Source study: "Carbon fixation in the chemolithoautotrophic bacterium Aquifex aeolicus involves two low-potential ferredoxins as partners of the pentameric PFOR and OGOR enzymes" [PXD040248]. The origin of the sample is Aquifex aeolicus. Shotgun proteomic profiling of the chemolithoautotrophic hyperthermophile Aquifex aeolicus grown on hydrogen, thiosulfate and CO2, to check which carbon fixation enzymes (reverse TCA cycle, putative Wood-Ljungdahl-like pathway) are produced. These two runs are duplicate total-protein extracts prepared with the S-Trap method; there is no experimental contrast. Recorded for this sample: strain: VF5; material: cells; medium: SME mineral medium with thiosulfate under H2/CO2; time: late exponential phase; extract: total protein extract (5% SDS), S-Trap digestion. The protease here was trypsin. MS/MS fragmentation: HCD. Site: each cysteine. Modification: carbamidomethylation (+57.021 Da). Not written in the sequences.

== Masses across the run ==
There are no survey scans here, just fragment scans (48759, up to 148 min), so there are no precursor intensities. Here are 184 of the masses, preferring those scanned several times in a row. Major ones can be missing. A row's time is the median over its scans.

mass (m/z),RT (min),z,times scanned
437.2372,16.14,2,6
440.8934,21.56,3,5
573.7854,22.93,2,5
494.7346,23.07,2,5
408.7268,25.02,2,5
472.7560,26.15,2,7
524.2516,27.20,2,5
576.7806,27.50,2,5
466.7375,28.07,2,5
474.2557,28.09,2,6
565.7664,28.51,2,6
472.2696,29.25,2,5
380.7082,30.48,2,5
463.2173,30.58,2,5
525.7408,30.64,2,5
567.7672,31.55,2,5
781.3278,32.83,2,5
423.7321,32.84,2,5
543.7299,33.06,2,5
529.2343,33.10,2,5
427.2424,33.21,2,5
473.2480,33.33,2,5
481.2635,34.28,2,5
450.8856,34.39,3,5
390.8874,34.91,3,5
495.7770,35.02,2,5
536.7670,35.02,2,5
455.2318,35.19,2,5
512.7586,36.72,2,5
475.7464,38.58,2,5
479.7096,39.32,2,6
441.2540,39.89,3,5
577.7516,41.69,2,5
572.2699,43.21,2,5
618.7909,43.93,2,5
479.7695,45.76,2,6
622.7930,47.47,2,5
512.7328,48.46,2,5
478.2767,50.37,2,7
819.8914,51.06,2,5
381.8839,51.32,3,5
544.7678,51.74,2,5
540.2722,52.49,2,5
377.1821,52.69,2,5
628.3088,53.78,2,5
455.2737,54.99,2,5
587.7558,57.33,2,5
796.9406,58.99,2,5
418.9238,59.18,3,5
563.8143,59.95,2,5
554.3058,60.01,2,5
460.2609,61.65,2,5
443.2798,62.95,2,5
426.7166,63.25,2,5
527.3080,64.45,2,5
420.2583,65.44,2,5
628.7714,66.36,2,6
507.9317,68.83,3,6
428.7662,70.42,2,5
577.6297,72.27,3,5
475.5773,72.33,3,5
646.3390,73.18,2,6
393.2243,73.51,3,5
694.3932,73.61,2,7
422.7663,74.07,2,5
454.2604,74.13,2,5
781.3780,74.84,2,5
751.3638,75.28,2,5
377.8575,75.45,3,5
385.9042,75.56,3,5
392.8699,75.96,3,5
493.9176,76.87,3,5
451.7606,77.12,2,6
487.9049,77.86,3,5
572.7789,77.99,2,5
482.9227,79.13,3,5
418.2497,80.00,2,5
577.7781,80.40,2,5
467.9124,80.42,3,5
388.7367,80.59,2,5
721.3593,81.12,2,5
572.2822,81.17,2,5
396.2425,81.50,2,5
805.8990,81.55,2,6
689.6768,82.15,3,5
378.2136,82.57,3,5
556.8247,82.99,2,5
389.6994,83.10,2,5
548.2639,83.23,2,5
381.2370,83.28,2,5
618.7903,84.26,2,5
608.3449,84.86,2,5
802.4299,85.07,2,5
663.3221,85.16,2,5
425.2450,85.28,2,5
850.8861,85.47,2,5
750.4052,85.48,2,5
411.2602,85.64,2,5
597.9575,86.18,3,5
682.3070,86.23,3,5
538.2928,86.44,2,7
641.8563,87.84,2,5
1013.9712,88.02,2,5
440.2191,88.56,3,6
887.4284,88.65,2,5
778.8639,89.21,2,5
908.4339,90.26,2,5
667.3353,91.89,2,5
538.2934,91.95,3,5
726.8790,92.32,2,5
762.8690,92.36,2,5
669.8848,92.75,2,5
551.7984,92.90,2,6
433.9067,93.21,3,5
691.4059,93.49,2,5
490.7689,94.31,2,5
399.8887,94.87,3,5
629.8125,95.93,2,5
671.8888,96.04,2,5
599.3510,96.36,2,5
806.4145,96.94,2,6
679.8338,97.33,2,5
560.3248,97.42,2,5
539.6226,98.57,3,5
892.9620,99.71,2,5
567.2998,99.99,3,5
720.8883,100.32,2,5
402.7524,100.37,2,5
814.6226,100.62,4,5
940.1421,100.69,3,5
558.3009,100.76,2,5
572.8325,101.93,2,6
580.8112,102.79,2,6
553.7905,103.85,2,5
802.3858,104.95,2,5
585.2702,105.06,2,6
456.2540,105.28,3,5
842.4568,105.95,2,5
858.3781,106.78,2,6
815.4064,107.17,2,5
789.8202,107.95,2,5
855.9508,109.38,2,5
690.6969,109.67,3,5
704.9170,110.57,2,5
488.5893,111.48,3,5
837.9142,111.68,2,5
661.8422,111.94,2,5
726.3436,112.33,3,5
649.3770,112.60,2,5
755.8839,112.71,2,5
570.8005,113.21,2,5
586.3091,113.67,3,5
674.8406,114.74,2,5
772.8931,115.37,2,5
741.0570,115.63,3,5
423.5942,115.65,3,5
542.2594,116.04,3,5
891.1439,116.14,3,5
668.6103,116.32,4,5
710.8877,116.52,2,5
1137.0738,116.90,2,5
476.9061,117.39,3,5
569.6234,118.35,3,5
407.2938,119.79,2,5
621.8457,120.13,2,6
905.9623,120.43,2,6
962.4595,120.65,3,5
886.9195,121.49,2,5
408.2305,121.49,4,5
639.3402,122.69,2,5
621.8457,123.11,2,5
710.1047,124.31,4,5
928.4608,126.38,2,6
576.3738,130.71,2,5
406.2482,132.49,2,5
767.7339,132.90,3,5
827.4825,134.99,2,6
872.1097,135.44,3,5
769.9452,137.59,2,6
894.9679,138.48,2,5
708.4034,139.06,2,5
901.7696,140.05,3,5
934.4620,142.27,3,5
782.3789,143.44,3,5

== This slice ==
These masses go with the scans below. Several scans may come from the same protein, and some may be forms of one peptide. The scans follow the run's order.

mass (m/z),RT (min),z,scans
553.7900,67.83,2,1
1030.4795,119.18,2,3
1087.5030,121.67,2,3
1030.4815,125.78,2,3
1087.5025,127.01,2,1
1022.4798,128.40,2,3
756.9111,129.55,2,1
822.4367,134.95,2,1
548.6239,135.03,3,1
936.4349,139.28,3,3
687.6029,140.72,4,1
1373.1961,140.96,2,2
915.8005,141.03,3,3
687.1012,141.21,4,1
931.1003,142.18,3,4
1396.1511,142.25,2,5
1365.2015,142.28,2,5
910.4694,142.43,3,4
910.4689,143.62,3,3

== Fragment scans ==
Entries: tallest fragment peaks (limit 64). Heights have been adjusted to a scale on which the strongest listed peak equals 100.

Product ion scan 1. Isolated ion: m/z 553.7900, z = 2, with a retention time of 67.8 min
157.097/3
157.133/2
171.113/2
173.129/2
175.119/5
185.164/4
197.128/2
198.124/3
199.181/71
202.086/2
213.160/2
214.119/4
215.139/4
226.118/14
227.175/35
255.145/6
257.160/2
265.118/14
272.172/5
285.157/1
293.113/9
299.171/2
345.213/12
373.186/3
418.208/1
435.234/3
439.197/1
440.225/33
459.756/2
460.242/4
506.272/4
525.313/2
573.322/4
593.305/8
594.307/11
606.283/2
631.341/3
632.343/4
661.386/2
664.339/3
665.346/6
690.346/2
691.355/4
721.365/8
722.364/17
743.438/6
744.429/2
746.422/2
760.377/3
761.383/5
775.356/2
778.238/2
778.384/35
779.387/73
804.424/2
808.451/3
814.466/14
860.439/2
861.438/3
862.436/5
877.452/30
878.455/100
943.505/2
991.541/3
Annotated peaks: y3 345.213, y4 460.242, y5 573.322, y7 743.438, y8 814.466, y9 943.505, b2 293.113, a2 265.118
ID: YEAGIIDPTK
Estimated confidence: 0.85
Could also be: anything else (confidence 0.15)

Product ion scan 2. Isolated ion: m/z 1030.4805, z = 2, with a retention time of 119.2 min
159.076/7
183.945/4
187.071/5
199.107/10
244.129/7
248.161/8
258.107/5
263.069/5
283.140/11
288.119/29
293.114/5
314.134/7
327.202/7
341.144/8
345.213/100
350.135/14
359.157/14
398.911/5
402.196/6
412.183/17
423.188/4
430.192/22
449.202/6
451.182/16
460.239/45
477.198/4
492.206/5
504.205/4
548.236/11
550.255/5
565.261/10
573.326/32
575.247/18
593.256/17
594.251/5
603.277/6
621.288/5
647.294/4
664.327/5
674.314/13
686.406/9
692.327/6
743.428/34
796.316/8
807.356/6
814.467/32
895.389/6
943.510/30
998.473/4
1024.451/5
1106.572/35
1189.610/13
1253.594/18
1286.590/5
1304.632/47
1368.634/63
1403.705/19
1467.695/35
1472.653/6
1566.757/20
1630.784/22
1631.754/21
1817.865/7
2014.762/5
Against scan 1, the neutral mass is about 953.38 Da heavier. Recurring here: that scan's y3, y4, y5, y7, y8 and y9.
Annotated peaks: y2 248.161, y3 345.213, y4 460.239, y5 573.326, y6 686.406, y7 743.428, y8 814.467, y9 943.510, y10 1106.572, y11 1253.594, y12 1368.634, y13 1467.695, y14 1630.784, b3 244.129, b5 430.192, b6 593.256, b7 692.327, b8 807.356, y3-H2O 327.202, y11-CH4SO 1189.610, y12-CH4SO 1304.632, y13-CH4SO 1403.705, y14-CH4SO 1566.757, b4-H2O 283.140, b5-H2O 412.183, b6-H2O 575.247, b7-H2O 674.314, a5 402.196, a6 565.261, a7 664.327, prec-CH4SO^2 998.473, TG internal 159.076, GE internal 187.071, PT internal 199.107, EAG internal 258.107, DM(+15.99) internal 263.069, TGE internal 288.119, EY internal 293.114, DPT internal 314.134, GEY internal 350.135, ATGE internal 359.157, GEYV internal 449.202, TGEY internal 451.182
ID: AATGEYVDM(+15.99)YEAGIIDPTK
Estimated confidence: 0.99

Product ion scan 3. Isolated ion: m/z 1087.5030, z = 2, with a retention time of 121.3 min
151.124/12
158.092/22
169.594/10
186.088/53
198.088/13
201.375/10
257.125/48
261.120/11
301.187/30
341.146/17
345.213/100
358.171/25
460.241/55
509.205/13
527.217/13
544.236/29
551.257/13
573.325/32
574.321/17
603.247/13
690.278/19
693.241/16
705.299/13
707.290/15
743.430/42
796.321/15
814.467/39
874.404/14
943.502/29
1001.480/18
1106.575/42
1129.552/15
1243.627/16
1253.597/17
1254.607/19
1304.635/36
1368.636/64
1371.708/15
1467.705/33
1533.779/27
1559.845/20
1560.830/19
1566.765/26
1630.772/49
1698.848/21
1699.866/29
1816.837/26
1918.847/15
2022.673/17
Compared with scan 2, the neutral mass is about 114.05 Da heavier. The peaks in common include that scan's y7, y8, y9, y10, y11, y12, y13 and y14. Moved by the same mass: that scan's b3 to 358.171 (b4 here), b5 to 544.236 (b6 here).
Annotated peaks: y3 345.213, y4 460.241, y5 573.325, y7 743.430, y8 814.467, y9 943.502, y10 1106.575, y11 1253.597, y12 1368.636, y13 1467.705, y14 1630.772, y16 1816.837, b2 186.088, b3 257.125, b4 358.171, b6 544.236, y12-CH4SO 1304.635, y14-CH4SO 1566.765, b4-NH3 341.146, b7-NH3 690.278, a2 158.092, y11 M+1 1254.607
ID: NAATGEYVDM(+15.99)YEAGIIDPTK
Estimated confidence: 0.99

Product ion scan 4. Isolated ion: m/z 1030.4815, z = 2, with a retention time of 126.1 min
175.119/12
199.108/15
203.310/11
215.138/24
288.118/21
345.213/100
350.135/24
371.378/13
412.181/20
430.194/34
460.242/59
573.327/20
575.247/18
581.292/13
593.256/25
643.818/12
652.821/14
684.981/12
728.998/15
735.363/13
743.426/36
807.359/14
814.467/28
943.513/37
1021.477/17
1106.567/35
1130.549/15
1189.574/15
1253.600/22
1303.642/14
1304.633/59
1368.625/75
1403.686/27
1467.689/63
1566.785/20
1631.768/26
Same precursor as scan 2, but 7 min later. The peaks in common include scan 2's y5, y7, y8, y9, y10, y11, y12 and y13.
Annotated peaks: y3 345.213, y4 460.242, y5 573.327, y7 743.426, y8 814.467, y9 943.513, y10 1106.567, y11 1253.600, y12 1368.625, y13 1467.689, b5 430.194, b6 593.256, b8 807.359, y12-CH4SO 1304.633, b5-H2O 412.181, b6-H2O 575.247, prec-H2O^2 1021.477, PT internal 199.108, TGE internal 288.118, GEY internal 350.135
ID: AATGEYVDM(+15.99)YEAGIIDPTK
Estimated confidence: 0.99

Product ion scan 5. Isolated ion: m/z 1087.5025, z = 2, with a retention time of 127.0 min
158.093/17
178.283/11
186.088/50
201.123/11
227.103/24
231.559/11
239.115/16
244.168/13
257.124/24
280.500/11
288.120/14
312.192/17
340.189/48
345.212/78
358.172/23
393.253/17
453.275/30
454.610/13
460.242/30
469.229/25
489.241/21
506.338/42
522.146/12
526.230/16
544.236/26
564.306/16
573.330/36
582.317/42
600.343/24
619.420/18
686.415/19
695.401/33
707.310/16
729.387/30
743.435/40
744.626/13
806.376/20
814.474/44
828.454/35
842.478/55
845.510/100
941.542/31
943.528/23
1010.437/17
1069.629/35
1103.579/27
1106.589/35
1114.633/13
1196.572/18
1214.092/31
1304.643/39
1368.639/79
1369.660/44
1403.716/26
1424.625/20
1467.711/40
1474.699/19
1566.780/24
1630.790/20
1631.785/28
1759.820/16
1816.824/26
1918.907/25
The same precursor as scan 3, but 6 min later. The peaks in common include scan 3's y5, y7, y8, y10, y12, y13, y14 and y16.
Annotated peaks: y3 345.212, y4 460.242, y5 573.330, y6 686.415, y7 743.435, y8 814.474, y9 943.528, y10 1106.589, y12 1368.639, y13 1467.711, y14 1630.790, y15 1759.820, y16 1816.824, b2 186.088, b3 257.124, b4 358.172, b6 544.236, b7 707.310, b8 806.376, y12-CH4SO 1304.643, y13-CH4SO 1403.716, y14-CH4SO 1566.780, b3-H2O 239.115, b6-H2O 526.230, a2 158.093, TGE internal 288.120, y14 M+1 1631.785
ID: NAATGEYVDM(+15.99)YEAGIIDPTK
Estimated confidence: 0.99

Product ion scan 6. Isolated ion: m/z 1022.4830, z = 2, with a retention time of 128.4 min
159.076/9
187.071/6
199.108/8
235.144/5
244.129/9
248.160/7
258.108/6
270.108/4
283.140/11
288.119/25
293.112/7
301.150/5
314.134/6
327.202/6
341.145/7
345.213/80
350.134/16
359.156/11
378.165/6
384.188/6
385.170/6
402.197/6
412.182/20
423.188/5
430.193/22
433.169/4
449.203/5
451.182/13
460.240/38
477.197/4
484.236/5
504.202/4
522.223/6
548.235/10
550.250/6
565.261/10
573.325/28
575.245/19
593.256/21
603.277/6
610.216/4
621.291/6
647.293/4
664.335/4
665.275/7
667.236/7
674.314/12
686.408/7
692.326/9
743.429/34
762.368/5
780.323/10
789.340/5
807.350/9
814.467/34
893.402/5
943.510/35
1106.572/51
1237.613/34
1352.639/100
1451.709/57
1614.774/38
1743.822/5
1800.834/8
Against scan 2, the neutral mass is about 15.99 Da lighter. The peaks in common include scan 2's y3, y4, y5, y6, y7, y8, y9 and y10. Shifted by that mass: that scan's y11 to 1237.613, y12 to 1352.639, y13 to 1451.709, y14 to 1614.774.
Annotated peaks: y2 248.160, y3 345.213, y4 460.240, y5 573.325, y6 686.408, y7 743.429, y8 814.467, y9 943.510, y10 1106.572, y11 1237.613, y12 1352.639, y13 1451.709, y14 1614.774, y15 1743.822, y16 1800.834, b3 244.129, b4 301.150, b5 430.193, b6 593.256, b7 692.326, b8 807.350, y3-H2O 327.202, b4-H2O 283.140, b5-H2O 412.182, b6-H2O 575.245, b7-H2O 674.314, b8-H2O 789.340, a5 402.197, a6 565.261, TG internal 159.076, GE internal 187.071, PT internal 199.108, EAG internal 258.108, TGE-H2O internal 270.108, TGE internal 288.119, EY internal 293.112, DPT internal 314.134, GEY internal 350.134, ATGE internal 359.156, YVD internal 378.165, GEYV internal 449.203, TGEY internal 451.182
ID: AATGEYVDMYEAGIIDPTK
Estimated confidence: 0.99

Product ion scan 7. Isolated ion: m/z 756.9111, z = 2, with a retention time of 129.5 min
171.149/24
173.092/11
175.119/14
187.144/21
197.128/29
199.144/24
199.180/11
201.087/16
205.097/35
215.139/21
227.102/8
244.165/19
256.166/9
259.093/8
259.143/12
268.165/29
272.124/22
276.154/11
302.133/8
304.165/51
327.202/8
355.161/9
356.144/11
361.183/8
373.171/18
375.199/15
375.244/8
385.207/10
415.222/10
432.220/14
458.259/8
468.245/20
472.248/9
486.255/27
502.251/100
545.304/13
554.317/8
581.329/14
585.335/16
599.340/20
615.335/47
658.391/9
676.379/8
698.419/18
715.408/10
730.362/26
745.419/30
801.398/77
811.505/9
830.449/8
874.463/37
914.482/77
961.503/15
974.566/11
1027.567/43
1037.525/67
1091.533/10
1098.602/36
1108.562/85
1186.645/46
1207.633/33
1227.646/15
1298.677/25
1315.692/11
Annotated peaks: y2 276.154, y4 502.251, y5 615.335, y6 730.362, y7 801.398, y8 914.482, y9 1027.567, y10 1098.602, y11 1227.646, y12 1298.677, b2 215.139, b4 415.222, b5 486.255, b6 599.340, b2-H2O 197.128, b3-H2O 268.165, b5-H2O 468.245, b6-H2O 581.329, a2 187.144, a5 458.259, TA internal 173.092, AE internal 201.087, PE internal 227.102, EE internal 259.093, AEA internal 272.124, TAE internal 302.133, PEE internal 356.144, TAEA internal 373.171, AEAL internal 385.207
ID: LTAEALIADLPEEK
Estimated confidence: 0.99

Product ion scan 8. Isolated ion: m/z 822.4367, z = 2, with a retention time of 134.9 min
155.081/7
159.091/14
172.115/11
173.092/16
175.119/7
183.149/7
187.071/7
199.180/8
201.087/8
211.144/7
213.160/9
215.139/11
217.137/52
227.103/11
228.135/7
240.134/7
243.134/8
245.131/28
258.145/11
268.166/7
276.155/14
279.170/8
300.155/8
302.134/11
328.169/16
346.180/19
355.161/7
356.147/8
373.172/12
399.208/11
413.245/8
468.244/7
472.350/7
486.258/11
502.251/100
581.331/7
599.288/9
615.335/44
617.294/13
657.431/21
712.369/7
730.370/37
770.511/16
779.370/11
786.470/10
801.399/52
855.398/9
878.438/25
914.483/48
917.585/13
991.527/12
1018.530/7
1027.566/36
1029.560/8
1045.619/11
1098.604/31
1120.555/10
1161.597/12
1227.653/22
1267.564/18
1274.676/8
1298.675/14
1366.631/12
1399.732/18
Against scan 7, the neutral mass is about 131.05 Da heavier. Recurring here: scan 7's y4, y5, y7, y8, y9, y10, y11 and y12. Moved by the same mass: scan 7's b5 to 617.294 (b6 here).
Annotated peaks: y2 276.155, y4 502.251, y5 615.335, y7 801.399, y8 914.483, y9 1027.566, y10 1098.604, y11 1227.653, y12 1298.675, y13 1399.732, b2 245.131, b3 346.180, b6 617.294, y2-H2O 258.145, b3-H2O 328.169, b4-H2O 399.208, b6-H2O 599.288, b7-H2O 712.369, a2 217.137, TA-H2O internal 155.081, TA internal 173.092, LP-CO internal 183.149, AD internal 187.071, AE internal 201.087, LP internal 211.144, LT internal 215.139, PE internal 227.103, IAD internal 300.155, TAE internal 302.134, PEE internal 356.147, TAEA internal 373.172
ID: MLTAEALIADLPEEK
Estimated confidence: 0.90

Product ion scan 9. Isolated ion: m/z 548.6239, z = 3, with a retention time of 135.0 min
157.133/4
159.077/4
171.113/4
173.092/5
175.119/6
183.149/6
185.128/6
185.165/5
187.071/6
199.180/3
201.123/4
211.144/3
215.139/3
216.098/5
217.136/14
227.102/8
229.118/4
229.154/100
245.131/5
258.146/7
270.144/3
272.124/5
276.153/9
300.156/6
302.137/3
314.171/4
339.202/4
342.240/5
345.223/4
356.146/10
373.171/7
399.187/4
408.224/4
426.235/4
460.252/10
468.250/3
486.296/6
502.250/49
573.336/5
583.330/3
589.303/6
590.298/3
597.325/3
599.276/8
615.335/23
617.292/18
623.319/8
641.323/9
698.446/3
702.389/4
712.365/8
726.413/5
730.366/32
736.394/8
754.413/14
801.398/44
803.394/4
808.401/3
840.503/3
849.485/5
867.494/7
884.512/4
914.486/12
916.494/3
The same neutral mass as scan 8, in a different charge state and at about the same time. The peaks in common include scan 8's b2, b6, y2, y4, y5 and y7.
Annotated peaks: y2 276.153, y4 502.250, y5 615.335, y7 801.398, b2 245.131, b6 617.292, b7 730.366, b9 914.486, y2-H2O 258.146, y5-H2O 597.325, y12-NH3^2 641.323, b6-H2O 599.276, b7-H2O 712.365, a2 217.136, a6 589.303, AL-CO internal 157.133, AD-CO internal 159.077, TA internal 173.092, LP-CO internal 183.149, AL internal 185.128, AD internal 187.071, DL-CO internal 201.123, LP internal 211.144, LT internal 215.139, PE internal 227.102, DL internal 229.118, AEA internal 272.124, IAD internal 300.156, EAL internal 314.171, PEE internal 356.146, TAEA internal 373.171
ID: MLTAEALIADLPEEK
Estimated confidence: 0.99

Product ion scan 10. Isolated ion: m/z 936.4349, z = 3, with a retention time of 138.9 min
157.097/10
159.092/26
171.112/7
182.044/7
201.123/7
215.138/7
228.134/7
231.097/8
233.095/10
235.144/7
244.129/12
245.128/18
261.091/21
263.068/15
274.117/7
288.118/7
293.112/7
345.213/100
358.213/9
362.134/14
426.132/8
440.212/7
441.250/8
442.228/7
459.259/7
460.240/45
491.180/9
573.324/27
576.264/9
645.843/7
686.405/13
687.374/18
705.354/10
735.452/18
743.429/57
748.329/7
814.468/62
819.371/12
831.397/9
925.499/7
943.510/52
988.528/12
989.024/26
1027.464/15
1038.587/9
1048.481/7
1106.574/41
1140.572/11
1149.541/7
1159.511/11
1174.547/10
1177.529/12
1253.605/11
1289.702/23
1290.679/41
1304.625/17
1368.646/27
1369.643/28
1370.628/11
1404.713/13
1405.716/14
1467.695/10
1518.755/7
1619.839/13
Relative to scan 3, this peptide measures about 633.29 Da heavier. Shared peaks include that scan's y5, y7, y8, y9, y10, y11, y12 and y13. Shifted by that mass: that scan's b2 to 819.371 (b8 here), b6 to 1177.529 (b12 here).
Annotated peaks: y3 345.213, y4 460.240, y5 573.324, y6 686.405, y7 743.429, y8 814.468, y9 943.510, y10 1106.574, y11 1253.605, y12 1368.646, y13 1467.695, b2 157.097, b3 244.129, b8 819.371, b11 1048.481, b12 1177.529, y4-H2O 442.228, y9-H2O 925.499, b12-H2O 1159.511, GI internal 171.112, DM(+15.99) internal 263.068, SW internal 274.117, TGE internal 288.118, EY internal 293.112, DM(+15.99)Y internal 426.132, immonium W 159.092, y12 M+1 1369.643
ID: GVSWGFNAATGEYVDM(+15.99)YEAGIIDPTK
Estimated confidence: 0.99
Probably mixed in: METEINLPFITIDPNTNQPLHLQK (3+), giving b2 261.091, b3 362.134, b4 491.180, y6 735.452, y11 1289.702, y12 1404.713

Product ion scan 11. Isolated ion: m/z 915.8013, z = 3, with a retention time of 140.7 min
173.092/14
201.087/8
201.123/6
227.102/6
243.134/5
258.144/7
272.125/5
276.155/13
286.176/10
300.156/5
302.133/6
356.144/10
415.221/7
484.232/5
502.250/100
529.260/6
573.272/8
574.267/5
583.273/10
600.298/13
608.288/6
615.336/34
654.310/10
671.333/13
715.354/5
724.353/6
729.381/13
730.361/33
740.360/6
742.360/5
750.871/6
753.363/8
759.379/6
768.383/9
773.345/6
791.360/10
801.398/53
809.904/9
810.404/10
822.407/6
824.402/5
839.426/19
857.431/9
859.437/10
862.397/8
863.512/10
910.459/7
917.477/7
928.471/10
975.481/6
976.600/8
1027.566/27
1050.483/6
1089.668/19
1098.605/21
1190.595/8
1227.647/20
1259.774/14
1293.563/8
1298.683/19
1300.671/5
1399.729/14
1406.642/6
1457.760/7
Compared with scan 8, this peptide measures about 1101.52 Da heavier. Recurring here: that scan's y4, y5, y7, y9, y10, y11, y12 and y13.
Annotated peaks: y2 276.155, y4 502.250, y5 615.336, y6 730.361, y7 801.398, y9 1027.566, y10 1098.605, y11 1227.647, y12 1298.683, y13 1399.729, b2 173.092, b3 286.176, b4 415.221, b5 529.260, b6 600.298, b7 671.333, b9 857.431, b10 928.471, y2-H2O 258.144, b6-NH3 583.273, b7-NH3 654.310, b8-H2O 740.360, b9-H2O 839.426, b10-H2O 910.459, AE internal 201.087, PE internal 227.102, IE internal 243.134, AEA internal 272.125, IAD internal 300.156, TAE internal 302.133, PEE internal 356.144
ID: TAIENAASVAGTM(+15.99)LTAEALIADLPEEK
Estimated confidence: 0.99

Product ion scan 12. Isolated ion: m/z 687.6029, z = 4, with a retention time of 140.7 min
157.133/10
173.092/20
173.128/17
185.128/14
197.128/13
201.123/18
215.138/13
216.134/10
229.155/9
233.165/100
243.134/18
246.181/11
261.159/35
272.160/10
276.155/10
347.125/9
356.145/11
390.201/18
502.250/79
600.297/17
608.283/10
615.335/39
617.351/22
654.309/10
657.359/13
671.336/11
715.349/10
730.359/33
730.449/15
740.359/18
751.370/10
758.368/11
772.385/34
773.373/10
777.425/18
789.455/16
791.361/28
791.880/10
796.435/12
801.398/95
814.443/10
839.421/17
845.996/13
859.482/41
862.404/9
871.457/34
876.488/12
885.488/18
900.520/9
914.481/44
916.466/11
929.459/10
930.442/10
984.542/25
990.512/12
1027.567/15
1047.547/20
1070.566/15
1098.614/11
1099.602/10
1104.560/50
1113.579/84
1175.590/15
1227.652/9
Annotated peaks: y2 276.155, y4 502.250, y5 615.335, y6 730.359, y7 801.398, y8 914.481, y9 1027.567, y10 1098.614, y11 1227.652, b2 173.092, b6 600.297, b7 671.336, b8 758.368, b7-NH3 654.309, b8-H2O 740.359, b9-H2O 839.421, PEE internal 356.145
ID: TAIENAASVAGTM(+15.99)LTAEALIADLPEEK picked at isotope +2
Estimated confidence: 0.99

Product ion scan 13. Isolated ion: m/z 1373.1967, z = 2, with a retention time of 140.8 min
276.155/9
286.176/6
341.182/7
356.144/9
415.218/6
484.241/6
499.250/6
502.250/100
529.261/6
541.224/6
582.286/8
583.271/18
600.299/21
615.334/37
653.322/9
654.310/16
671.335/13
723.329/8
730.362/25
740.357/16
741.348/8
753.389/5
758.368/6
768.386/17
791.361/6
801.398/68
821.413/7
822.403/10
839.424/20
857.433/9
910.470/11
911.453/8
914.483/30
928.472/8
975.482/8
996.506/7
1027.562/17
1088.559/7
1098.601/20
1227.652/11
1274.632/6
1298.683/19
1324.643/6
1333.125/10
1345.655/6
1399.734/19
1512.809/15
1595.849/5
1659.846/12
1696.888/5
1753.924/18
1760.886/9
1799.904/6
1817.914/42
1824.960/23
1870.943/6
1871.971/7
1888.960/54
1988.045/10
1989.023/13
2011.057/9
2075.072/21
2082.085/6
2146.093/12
The same neutral mass as scan 11, at another charge and at about the same time. Shared peaks include scan 11's y5, y6, y7, y9, y10, y11, y12 and y13.
Annotated peaks: y2 276.155, y4 502.250, y5 615.334, y6 730.362, y7 801.398, y8 914.483, y9 1027.562, y10 1098.601, y11 1227.652, y12 1298.683, y13 1399.734, y14 1512.809, y15 1659.846, y16 1760.886, y17 1817.914, y18 1888.960, y20 2075.072, y21 2146.093, b3 286.176, b4 415.218, b5 529.261, b6 600.299, b7 671.335, b8 758.368, b9 857.433, b10 928.472, y4-H2O 484.241, y15-CH4SO 1595.849, y17-CH4SO 1753.924, y17-H2O 1799.904, y18-CH4SO 1824.960, y18-H2O 1870.943, y20-CH4SO 2011.057, y21-CH4SO 2082.085, b6-H2O 582.286, b6-NH3 583.271, b7-H2O 653.322, b7-NH3 654.310, b8-H2O 740.357, b8-NH3 741.348, b9-H2O 839.424, b10-H2O 910.470, b10-NH3 911.453, PEE internal 356.144
ID: TAIENAASVAGTM(+15.99)LTAEALIADLPEEK
Estimated confidence: 0.99

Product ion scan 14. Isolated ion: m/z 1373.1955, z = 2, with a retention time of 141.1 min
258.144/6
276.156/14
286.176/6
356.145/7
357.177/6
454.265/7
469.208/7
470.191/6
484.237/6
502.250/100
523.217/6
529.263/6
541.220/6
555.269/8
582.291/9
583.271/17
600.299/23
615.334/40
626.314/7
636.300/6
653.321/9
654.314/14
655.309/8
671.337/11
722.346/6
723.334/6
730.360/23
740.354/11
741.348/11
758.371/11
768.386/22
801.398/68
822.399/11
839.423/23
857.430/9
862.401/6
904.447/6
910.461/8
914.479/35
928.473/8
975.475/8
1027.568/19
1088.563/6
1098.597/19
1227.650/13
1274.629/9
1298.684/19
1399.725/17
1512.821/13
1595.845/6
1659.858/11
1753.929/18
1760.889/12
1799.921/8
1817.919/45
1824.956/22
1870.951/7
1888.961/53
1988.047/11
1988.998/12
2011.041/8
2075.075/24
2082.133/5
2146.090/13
The same precursor as scan 13 and at about the same time. Recurring here: that scan's y13, y14, y15, y16, y17, y18, y20 and y21.
Annotated peaks: y2 276.156, y4 502.250, y5 615.334, y6 730.360, y7 801.398, y8 914.479, y9 1027.568, y10 1098.597, y11 1227.650, y12 1298.684, y13 1399.725, y14 1512.821, y15 1659.858, y16 1760.889, y17 1817.919, y18 1888.961, y19 1988.047, y20 2075.075, y21 2146.090, b3 286.176, b5 529.263, b6 600.299, b7 671.337, b8 758.371, b9 857.430, b10 928.473, y2-H2O 258.144, y4-H2O 484.237, y15-CH4SO 1595.845, y17-CH4SO 1753.929, y17-H2O 1799.921, y18-CH4SO 1824.956, y18-H2O 1870.951, b6-H2O 582.291, b6-NH3 583.271, b7-H2O 653.321, b7-NH3 654.314, b8-H2O 740.354, b8-NH3 741.348, b9-H2O 839.423, b10-H2O 910.461, PEE internal 356.145, IEN internal 357.177
ID: TAIENAASVAGTM(+15.99)LTAEALIADLPEEK
Estimated confidence: 0.99

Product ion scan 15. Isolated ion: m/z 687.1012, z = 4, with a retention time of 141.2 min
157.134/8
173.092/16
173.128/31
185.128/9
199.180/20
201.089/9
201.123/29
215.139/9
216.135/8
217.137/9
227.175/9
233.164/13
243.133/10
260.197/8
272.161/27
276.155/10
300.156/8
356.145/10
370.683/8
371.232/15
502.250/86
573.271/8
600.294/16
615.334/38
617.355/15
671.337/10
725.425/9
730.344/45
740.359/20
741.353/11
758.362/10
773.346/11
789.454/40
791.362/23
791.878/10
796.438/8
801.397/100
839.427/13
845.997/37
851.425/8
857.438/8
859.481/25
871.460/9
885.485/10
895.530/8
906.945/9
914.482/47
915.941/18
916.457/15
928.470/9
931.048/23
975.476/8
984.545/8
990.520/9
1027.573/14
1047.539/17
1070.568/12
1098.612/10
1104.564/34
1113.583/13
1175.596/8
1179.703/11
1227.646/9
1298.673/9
Same neutral mass as scan 14, in a different charge state and at about the same time. The peaks in common include that scan's y4, y5, y7, y8, y9, y10, y11 and y12.
Annotated peaks: y2 276.155, y4 502.250, y5 615.334, y7 801.397, y8 914.482, y9 1027.573, y10 1098.612, y11 1227.646, y12 1298.673, b2 173.092, b6 600.294, b7 671.337, b8 758.362, b9 857.438, b10 928.470, b8-H2O 740.359, b8-NH3 741.353, b9-H2O 839.427, IAD internal 300.156, PEE internal 356.145
ID: TAIENAASVAGTM(+15.99)LTAEALIADLPEEK
Estimated confidence: 0.99
Probably mixed in: SKPVIMASAAGGMEIEEIVK (3+), giving b2 216.135, y7 859.481, b9 885.485, y8 990.520, y9 1047.539, b12 1070.568, y10 1104.564, y11 1175.596

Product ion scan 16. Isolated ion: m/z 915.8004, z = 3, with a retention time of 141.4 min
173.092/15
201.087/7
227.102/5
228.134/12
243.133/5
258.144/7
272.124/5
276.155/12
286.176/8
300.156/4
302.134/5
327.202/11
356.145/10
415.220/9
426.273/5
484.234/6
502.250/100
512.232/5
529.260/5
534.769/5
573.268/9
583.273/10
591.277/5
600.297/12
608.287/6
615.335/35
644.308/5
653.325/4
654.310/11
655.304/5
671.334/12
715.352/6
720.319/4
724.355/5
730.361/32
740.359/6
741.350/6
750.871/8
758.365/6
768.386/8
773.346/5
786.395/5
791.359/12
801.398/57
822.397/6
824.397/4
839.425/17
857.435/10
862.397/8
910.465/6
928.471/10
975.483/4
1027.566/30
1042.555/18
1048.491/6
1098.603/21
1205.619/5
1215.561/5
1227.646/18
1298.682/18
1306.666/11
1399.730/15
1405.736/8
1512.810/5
Same neutral mass as scan 13, at another charge. The peaks in common include that scan's y6, y7, y9, y10, y11, y12, y13 and y14.
Annotated peaks: y2 276.155, y4 502.250, y5 615.335, y6 730.361, y7 801.398, y9 1027.566, y10 1098.603, y11 1227.646, y12 1298.682, y13 1399.730, y14 1512.810, b2 173.092, b3 286.176, b4 415.220, b5 529.260, b6 600.297, b7 671.334, b8 758.365, b9 857.435, b10 928.471, y2-H2O 258.144, b5-NH3 512.232, b6-NH3 583.273, b7-H2O 653.325, b7-NH3 654.310, b8-H2O 740.359, b9-H2O 839.425, b10-H2O 910.465, b13-H2O 1215.561, AE internal 201.087, PE internal 227.102, VAG internal 228.134, IE internal 243.133, AEA internal 272.124, IAD internal 300.156, TAE internal 302.134, PEE internal 356.145
ID: TAIENAASVAGTM(+15.99)LTAEALIADLPEEK
Estimated confidence: 0.99

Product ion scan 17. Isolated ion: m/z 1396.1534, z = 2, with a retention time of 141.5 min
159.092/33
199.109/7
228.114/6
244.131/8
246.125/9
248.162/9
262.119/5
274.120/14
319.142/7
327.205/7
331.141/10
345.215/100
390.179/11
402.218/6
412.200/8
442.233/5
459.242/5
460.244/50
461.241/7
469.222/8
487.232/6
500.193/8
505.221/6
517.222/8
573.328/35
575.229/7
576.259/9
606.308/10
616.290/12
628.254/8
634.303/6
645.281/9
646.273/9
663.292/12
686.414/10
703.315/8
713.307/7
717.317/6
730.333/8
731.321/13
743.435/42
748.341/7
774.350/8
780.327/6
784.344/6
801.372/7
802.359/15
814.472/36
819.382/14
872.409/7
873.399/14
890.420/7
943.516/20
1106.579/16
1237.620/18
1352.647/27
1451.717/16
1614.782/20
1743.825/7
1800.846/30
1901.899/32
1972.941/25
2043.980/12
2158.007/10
Relative to scan 10, the neutral mass is about 15.99 Da lighter. Recurring here: that scan's y3, y4, y5, y6, y7, y8, y9 and y10. Shifted by that mass: that scan's y11 to 1237.620, y12 to 1352.647, y13 to 1451.717.
Annotated peaks: y2 248.162, y3 345.215, y4 460.244, y5 573.328, y6 686.414, y7 743.435, y8 814.472, y9 943.516, y10 1106.579, y11 1237.620, y12 1352.647, y13 1451.717, y14 1614.782, y15 1743.825, y15^2 872.409, y16 1800.846, y17 1901.899, y18 1972.941, y19 2043.980, y20 2158.007, b3 244.131, b5 487.232, b6 634.303, b7 748.341, b8 819.382, b9 890.420, y3-H2O 327.205, y4-H2O 442.233, b4-H2O 412.200, b5-H2O 469.222, b6-H2O 616.290, b7-H2O 730.333, b7-NH3 731.321, b8-H2O 801.372, b8-NH3 802.359, b9-NH3 873.399, a6 606.308, PT internal 199.109, SW-CO internal 246.125, FN internal 262.119, SW internal 274.120, GFN internal 319.142, SWG internal 331.141, GFNA internal 390.179, WGFN internal 505.221, immonium W 159.092
ID: GVSWGFNAATGEYVDMYEAGIIDPTK
Estimated confidence: 0.99

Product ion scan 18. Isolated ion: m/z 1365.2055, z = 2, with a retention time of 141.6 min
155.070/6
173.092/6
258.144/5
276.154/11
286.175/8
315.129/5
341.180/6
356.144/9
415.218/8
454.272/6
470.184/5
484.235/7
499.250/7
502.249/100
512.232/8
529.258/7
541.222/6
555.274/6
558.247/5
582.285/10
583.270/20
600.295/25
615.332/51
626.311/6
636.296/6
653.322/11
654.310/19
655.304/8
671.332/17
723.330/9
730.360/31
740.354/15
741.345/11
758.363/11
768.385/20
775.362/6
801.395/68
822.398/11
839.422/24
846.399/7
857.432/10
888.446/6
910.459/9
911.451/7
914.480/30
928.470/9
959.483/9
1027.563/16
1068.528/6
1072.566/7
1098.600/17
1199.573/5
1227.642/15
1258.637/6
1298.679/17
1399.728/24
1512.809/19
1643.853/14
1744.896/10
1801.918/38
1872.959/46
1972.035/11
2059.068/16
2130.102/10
Against scan 15, this peptide measures about 15.98 Da lighter. Shared peaks include that scan's y4, y5, y7, y8, y9, y10, y11 and y12.
Annotated peaks: y2 276.154, y4 502.249, y5 615.332, y6 730.360, y7 801.395, y8 914.480, y9 1027.563, y10 1098.600, y11 1227.642, y12 1298.679, y13 1399.728, y14 1512.809, y15 1643.853, y16 1744.896, y17 1801.918, y18 1872.959, y19 1972.035, y20 2059.068, y21 2130.102, b2 173.092, b3 286.175, b4 415.218, b5 529.258, b6 600.295, b7 671.332, b8 758.363, b9 857.432, b10 928.470, y2-H2O 258.144, y4-H2O 484.235, b5-NH3 512.232, b6-H2O 582.285, b6-NH3 583.270, b7-H2O 653.322, b7-NH3 654.310, b8-H2O 740.354, b8-NH3 741.345, b9-H2O 839.422, b10-H2O 910.459, b10-NH3 911.451, b12-H2O 1068.528, b13-H2O 1199.573, ENA internal 315.129, PEE internal 356.144
ID: TAIENAASVAGTMLTAEALIADLPEEK
Estimated confidence: 0.99

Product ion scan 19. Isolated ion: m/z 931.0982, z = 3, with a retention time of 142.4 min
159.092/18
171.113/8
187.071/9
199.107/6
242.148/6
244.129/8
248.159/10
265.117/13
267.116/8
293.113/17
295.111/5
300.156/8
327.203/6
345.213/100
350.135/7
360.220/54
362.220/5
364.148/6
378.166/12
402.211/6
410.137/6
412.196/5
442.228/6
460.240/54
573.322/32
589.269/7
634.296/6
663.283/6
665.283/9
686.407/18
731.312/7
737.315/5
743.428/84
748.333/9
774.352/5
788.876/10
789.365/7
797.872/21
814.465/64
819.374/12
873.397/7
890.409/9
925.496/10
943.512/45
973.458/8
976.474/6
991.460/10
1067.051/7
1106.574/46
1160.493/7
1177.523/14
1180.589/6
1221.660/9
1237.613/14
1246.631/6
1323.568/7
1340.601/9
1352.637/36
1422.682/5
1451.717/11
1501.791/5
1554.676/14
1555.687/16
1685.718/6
Same neutral mass as scan 17, in a different charge state. Shared peaks include that scan's y6, y7, y8, y9, y10, y11, y12 and y13.
Annotated peaks: y2 248.159, y3 345.213, y4 460.240, y5 573.322, y6 686.407, y7 743.428, y8 814.465, y9 943.512, y10 1106.574, y11 1237.613, y12 1352.637, y13 1451.717, b3 244.129, b6 634.296, b7 748.333, b8 819.374, b9 890.409, b10 991.460, b12 1177.523, b13 1340.601, b15 1554.676, b16 1685.718, y3-H2O 327.203, y4-H2O 442.228, y9-H2O 925.496, b4-H2O 412.196, b7-NH3 731.312, b9-NH3 873.397, b10-H2O 973.458, b12-NH3 1160.493, b13-NH3 1323.568, GI internal 171.113, GE internal 187.071, PT internal 199.107, AGI internal 242.148, EY-CO internal 265.117, MY-CO internal 267.116, EY internal 293.113, MY internal 295.111, GEY internal 350.135, YEA internal 364.148, YVD internal 378.166, DMY internal 410.137, immonium W 159.092, b15 M+1 1555.687
ID: GVSWGFNAATGEYVDMYEAGIIDPTK
Estimated confidence: 0.99

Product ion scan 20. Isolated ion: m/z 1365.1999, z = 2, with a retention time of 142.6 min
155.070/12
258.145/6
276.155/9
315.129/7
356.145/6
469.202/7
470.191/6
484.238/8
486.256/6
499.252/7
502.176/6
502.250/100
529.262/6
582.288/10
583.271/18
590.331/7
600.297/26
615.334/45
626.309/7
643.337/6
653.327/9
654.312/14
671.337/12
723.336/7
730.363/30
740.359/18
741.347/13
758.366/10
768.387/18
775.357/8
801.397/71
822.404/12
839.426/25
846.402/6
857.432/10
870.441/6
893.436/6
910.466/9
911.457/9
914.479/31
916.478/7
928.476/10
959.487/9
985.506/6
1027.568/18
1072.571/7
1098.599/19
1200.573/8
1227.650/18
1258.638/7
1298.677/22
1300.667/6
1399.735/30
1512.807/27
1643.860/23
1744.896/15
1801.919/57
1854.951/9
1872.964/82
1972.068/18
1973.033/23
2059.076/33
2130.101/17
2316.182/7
The same precursor as scan 18. Recurring here: that scan's y13, y14, y15, y16, y17, y18, y20 and y21.
Annotated peaks: y2 276.155, y4 502.250, y5 615.334, y6 730.363, y7 801.397, y8 914.479, y9 1027.568, y10 1098.599, y11 1227.650, y12 1298.677, y13 1399.735, y14 1512.807, y15 1643.860, y16 1744.896, y17 1801.919, y18 1872.964, y20 2059.076, y21 2130.101, b5 529.262, b6 600.297, b7 671.337, b8 758.366, b9 857.432, b10 928.476, b11 985.506, y2-H2O 258.145, y4-H2O 484.238, y18-H2O 1854.951, b6-H2O 582.288, b6-NH3 583.271, b7-H2O 653.327, b7-NH3 654.312, b8-H2O 740.359, b8-NH3 741.347, b9-H2O 839.426, b10-H2O 910.466, b10-NH3 911.457, b13-NH3 1200.573, a7 643.337, ENA internal 315.129, PEE internal 356.145
ID: TAIENAASVAGTMLTAEALIADLPEEK
Estimated confidence: 0.99

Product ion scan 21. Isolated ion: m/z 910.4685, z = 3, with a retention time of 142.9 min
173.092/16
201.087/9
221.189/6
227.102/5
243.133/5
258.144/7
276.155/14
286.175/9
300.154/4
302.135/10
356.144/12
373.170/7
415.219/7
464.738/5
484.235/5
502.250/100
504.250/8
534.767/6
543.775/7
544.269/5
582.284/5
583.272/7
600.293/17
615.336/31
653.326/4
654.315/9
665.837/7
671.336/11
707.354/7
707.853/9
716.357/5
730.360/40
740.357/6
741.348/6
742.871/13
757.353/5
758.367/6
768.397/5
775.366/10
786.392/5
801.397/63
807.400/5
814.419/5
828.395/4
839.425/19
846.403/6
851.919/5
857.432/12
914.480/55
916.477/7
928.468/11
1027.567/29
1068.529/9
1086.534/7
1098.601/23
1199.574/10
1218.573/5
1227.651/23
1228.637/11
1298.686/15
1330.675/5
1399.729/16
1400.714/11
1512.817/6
The same neutral mass as scan 20, at another charge and at about the same time. The peaks in common include scan 20's y7, y8, y9, y10, y11, y12, y13 and y14.
Annotated peaks: y2 276.155, y4 502.250, y5 615.336, y6 730.360, y7 801.397, y8 914.480, y9 1027.567, y10 1098.601, y11 1227.651, y12 1298.686, y13 1399.729, y14 1512.817, b2 173.092, b3 286.175, b4 415.219, b6 600.293, b7 671.336, b8 758.367, b9 857.432, b10 928.468, b12 1086.534, b14 1330.675, y2-H2O 258.144, y4-H2O 484.235, b6-H2O 582.284, b6-NH3 583.272, b7-H2O 653.326, b7-NH3 654.315, b8-H2O 740.357, b8-NH3 741.348, b9-H2O 839.425, b12-H2O 1068.529, b13-H2O 1199.574, AE internal 201.087, PE internal 227.102, IE internal 243.133, IAD internal 300.154, TAE internal 302.135, PEE internal 356.144, TAEA internal 373.170
ID: TAIENAASVAGTMLTAEALIADLPEEK
Estimated confidence: 0.99

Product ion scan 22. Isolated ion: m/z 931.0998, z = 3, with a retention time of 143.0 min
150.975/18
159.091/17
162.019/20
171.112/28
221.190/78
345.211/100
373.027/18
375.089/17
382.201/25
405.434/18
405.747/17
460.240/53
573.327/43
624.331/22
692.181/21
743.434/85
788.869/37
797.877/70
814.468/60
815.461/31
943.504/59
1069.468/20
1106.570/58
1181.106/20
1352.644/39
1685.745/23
Same precursor as scan 19. Recurring here: that scan's y3, y4, y5, y7, y8, y9, y10 and y12.
Annotated peaks: y3 345.211, y4 460.240, y5 573.327, y7 743.434, y8 814.468, y9 943.504, y10 1106.570, y12 1352.644, b16 1685.745, GI internal 171.112, immonium W 159.091
ID: GVSWGFNAATGEYVDMYEAGIIDPTK
Estimated confidence: 0.90

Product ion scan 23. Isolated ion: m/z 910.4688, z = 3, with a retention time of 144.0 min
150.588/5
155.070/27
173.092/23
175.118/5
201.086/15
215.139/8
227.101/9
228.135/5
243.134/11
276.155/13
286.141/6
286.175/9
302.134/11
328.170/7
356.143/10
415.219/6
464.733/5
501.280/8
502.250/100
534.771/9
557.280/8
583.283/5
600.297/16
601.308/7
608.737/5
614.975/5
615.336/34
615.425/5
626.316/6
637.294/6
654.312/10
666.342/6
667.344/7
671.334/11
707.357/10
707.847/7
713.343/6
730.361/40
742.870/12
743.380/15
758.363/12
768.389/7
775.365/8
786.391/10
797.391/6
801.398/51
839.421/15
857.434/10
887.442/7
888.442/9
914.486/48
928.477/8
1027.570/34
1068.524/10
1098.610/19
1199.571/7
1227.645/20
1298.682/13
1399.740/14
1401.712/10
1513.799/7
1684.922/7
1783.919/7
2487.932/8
Same neutral mass as scan 20, in a different charge state. Recurring here: scan 20's y6, y7, y8, y9, y10, y11, y12 and y13.
Annotated peaks: y2 276.155, y4 502.250, y5 615.336, y6 730.361, y7 801.398, y8 914.486, y9 1027.570, y10 1098.610, y11 1227.645, y12 1298.682, y13 1399.740, b2 173.092, b3 286.175, b4 415.219, b6 600.297, b7 671.334, b8 758.363, b9 857.434, b10 928.477, y6-NH3 713.343, y17-H2O 1783.919, b7-NH3 654.312, b9-H2O 839.421, b12-H2O 1068.524, b13-H2O 1199.571, AE internal 201.086, LT internal 215.139, PE internal 227.101, VAG internal 228.135, IE internal 243.134, TAE internal 302.134, PEE internal 356.143
ID: TAIENAASVAGTMLTAEALIADLPEEK
Estimated confidence: 0.99

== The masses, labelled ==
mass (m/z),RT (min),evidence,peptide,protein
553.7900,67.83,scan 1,YEAGIIDPTK,groEL
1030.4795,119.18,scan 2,AATGEYVDM(+15.99)YEAGIIDPTK,groEL
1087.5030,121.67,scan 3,NAATGEYVDM(+15.99)YEAGIIDPTK,groEL
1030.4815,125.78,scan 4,AATGEYVDM(+15.99)YEAGIIDPTK,groEL
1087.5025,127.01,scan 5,NAATGEYVDM(+15.99)YEAGIIDPTK,groEL
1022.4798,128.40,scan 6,AATGEYVDMYEAGIIDPTK,groEL
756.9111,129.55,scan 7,LTAEALIADLPEEK,groEL
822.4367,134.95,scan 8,MLTAEALIADLPEEK,groEL
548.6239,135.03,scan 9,MLTAEALIADLPEEK,groEL
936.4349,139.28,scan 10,GVSWGFNAATGEYVDM(+15.99)YEAGIIDPTK,groEL
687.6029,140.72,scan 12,TAIENAASVAGTM(+15.99)LTAEALIADLPEEK picked at isotope +2,groEL
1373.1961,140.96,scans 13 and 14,TAIENAASVAGTM(+15.99)LTAEALIADLPEEK,groEL
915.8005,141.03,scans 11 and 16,TAIENAASVAGTM(+15.99)LTAEALIADLPEEK,groEL
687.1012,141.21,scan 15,TAIENAASVAGTM(+15.99)LTAEALIADLPEEK,groEL
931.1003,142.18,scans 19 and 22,GVSWGFNAATGEYVDMYEAGIIDPTK,groEL
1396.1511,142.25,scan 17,GVSWGFNAATGEYVDMYEAGIIDPTK,groEL
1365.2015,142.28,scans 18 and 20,TAIENAASVAGTMLTAEALIADLPEEK,groEL
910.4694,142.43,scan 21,TAIENAASVAGTMLTAEALIADLPEEK,groEL
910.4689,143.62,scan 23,TAIENAASVAGTMLTAEALIADLPEEK,groEL

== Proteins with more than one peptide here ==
- Scans 1, 2, 3, 4, 5, 6, 7, 8, 9, 10, 11, 12, 13, 14, 15, 16, 17, 18, 19, 20, 21, 22 and 23: 7 peptides of Chaperonin GroEL (groEL, O67943). These scans cover residues 477-502 and 506-532 of its 545 residues.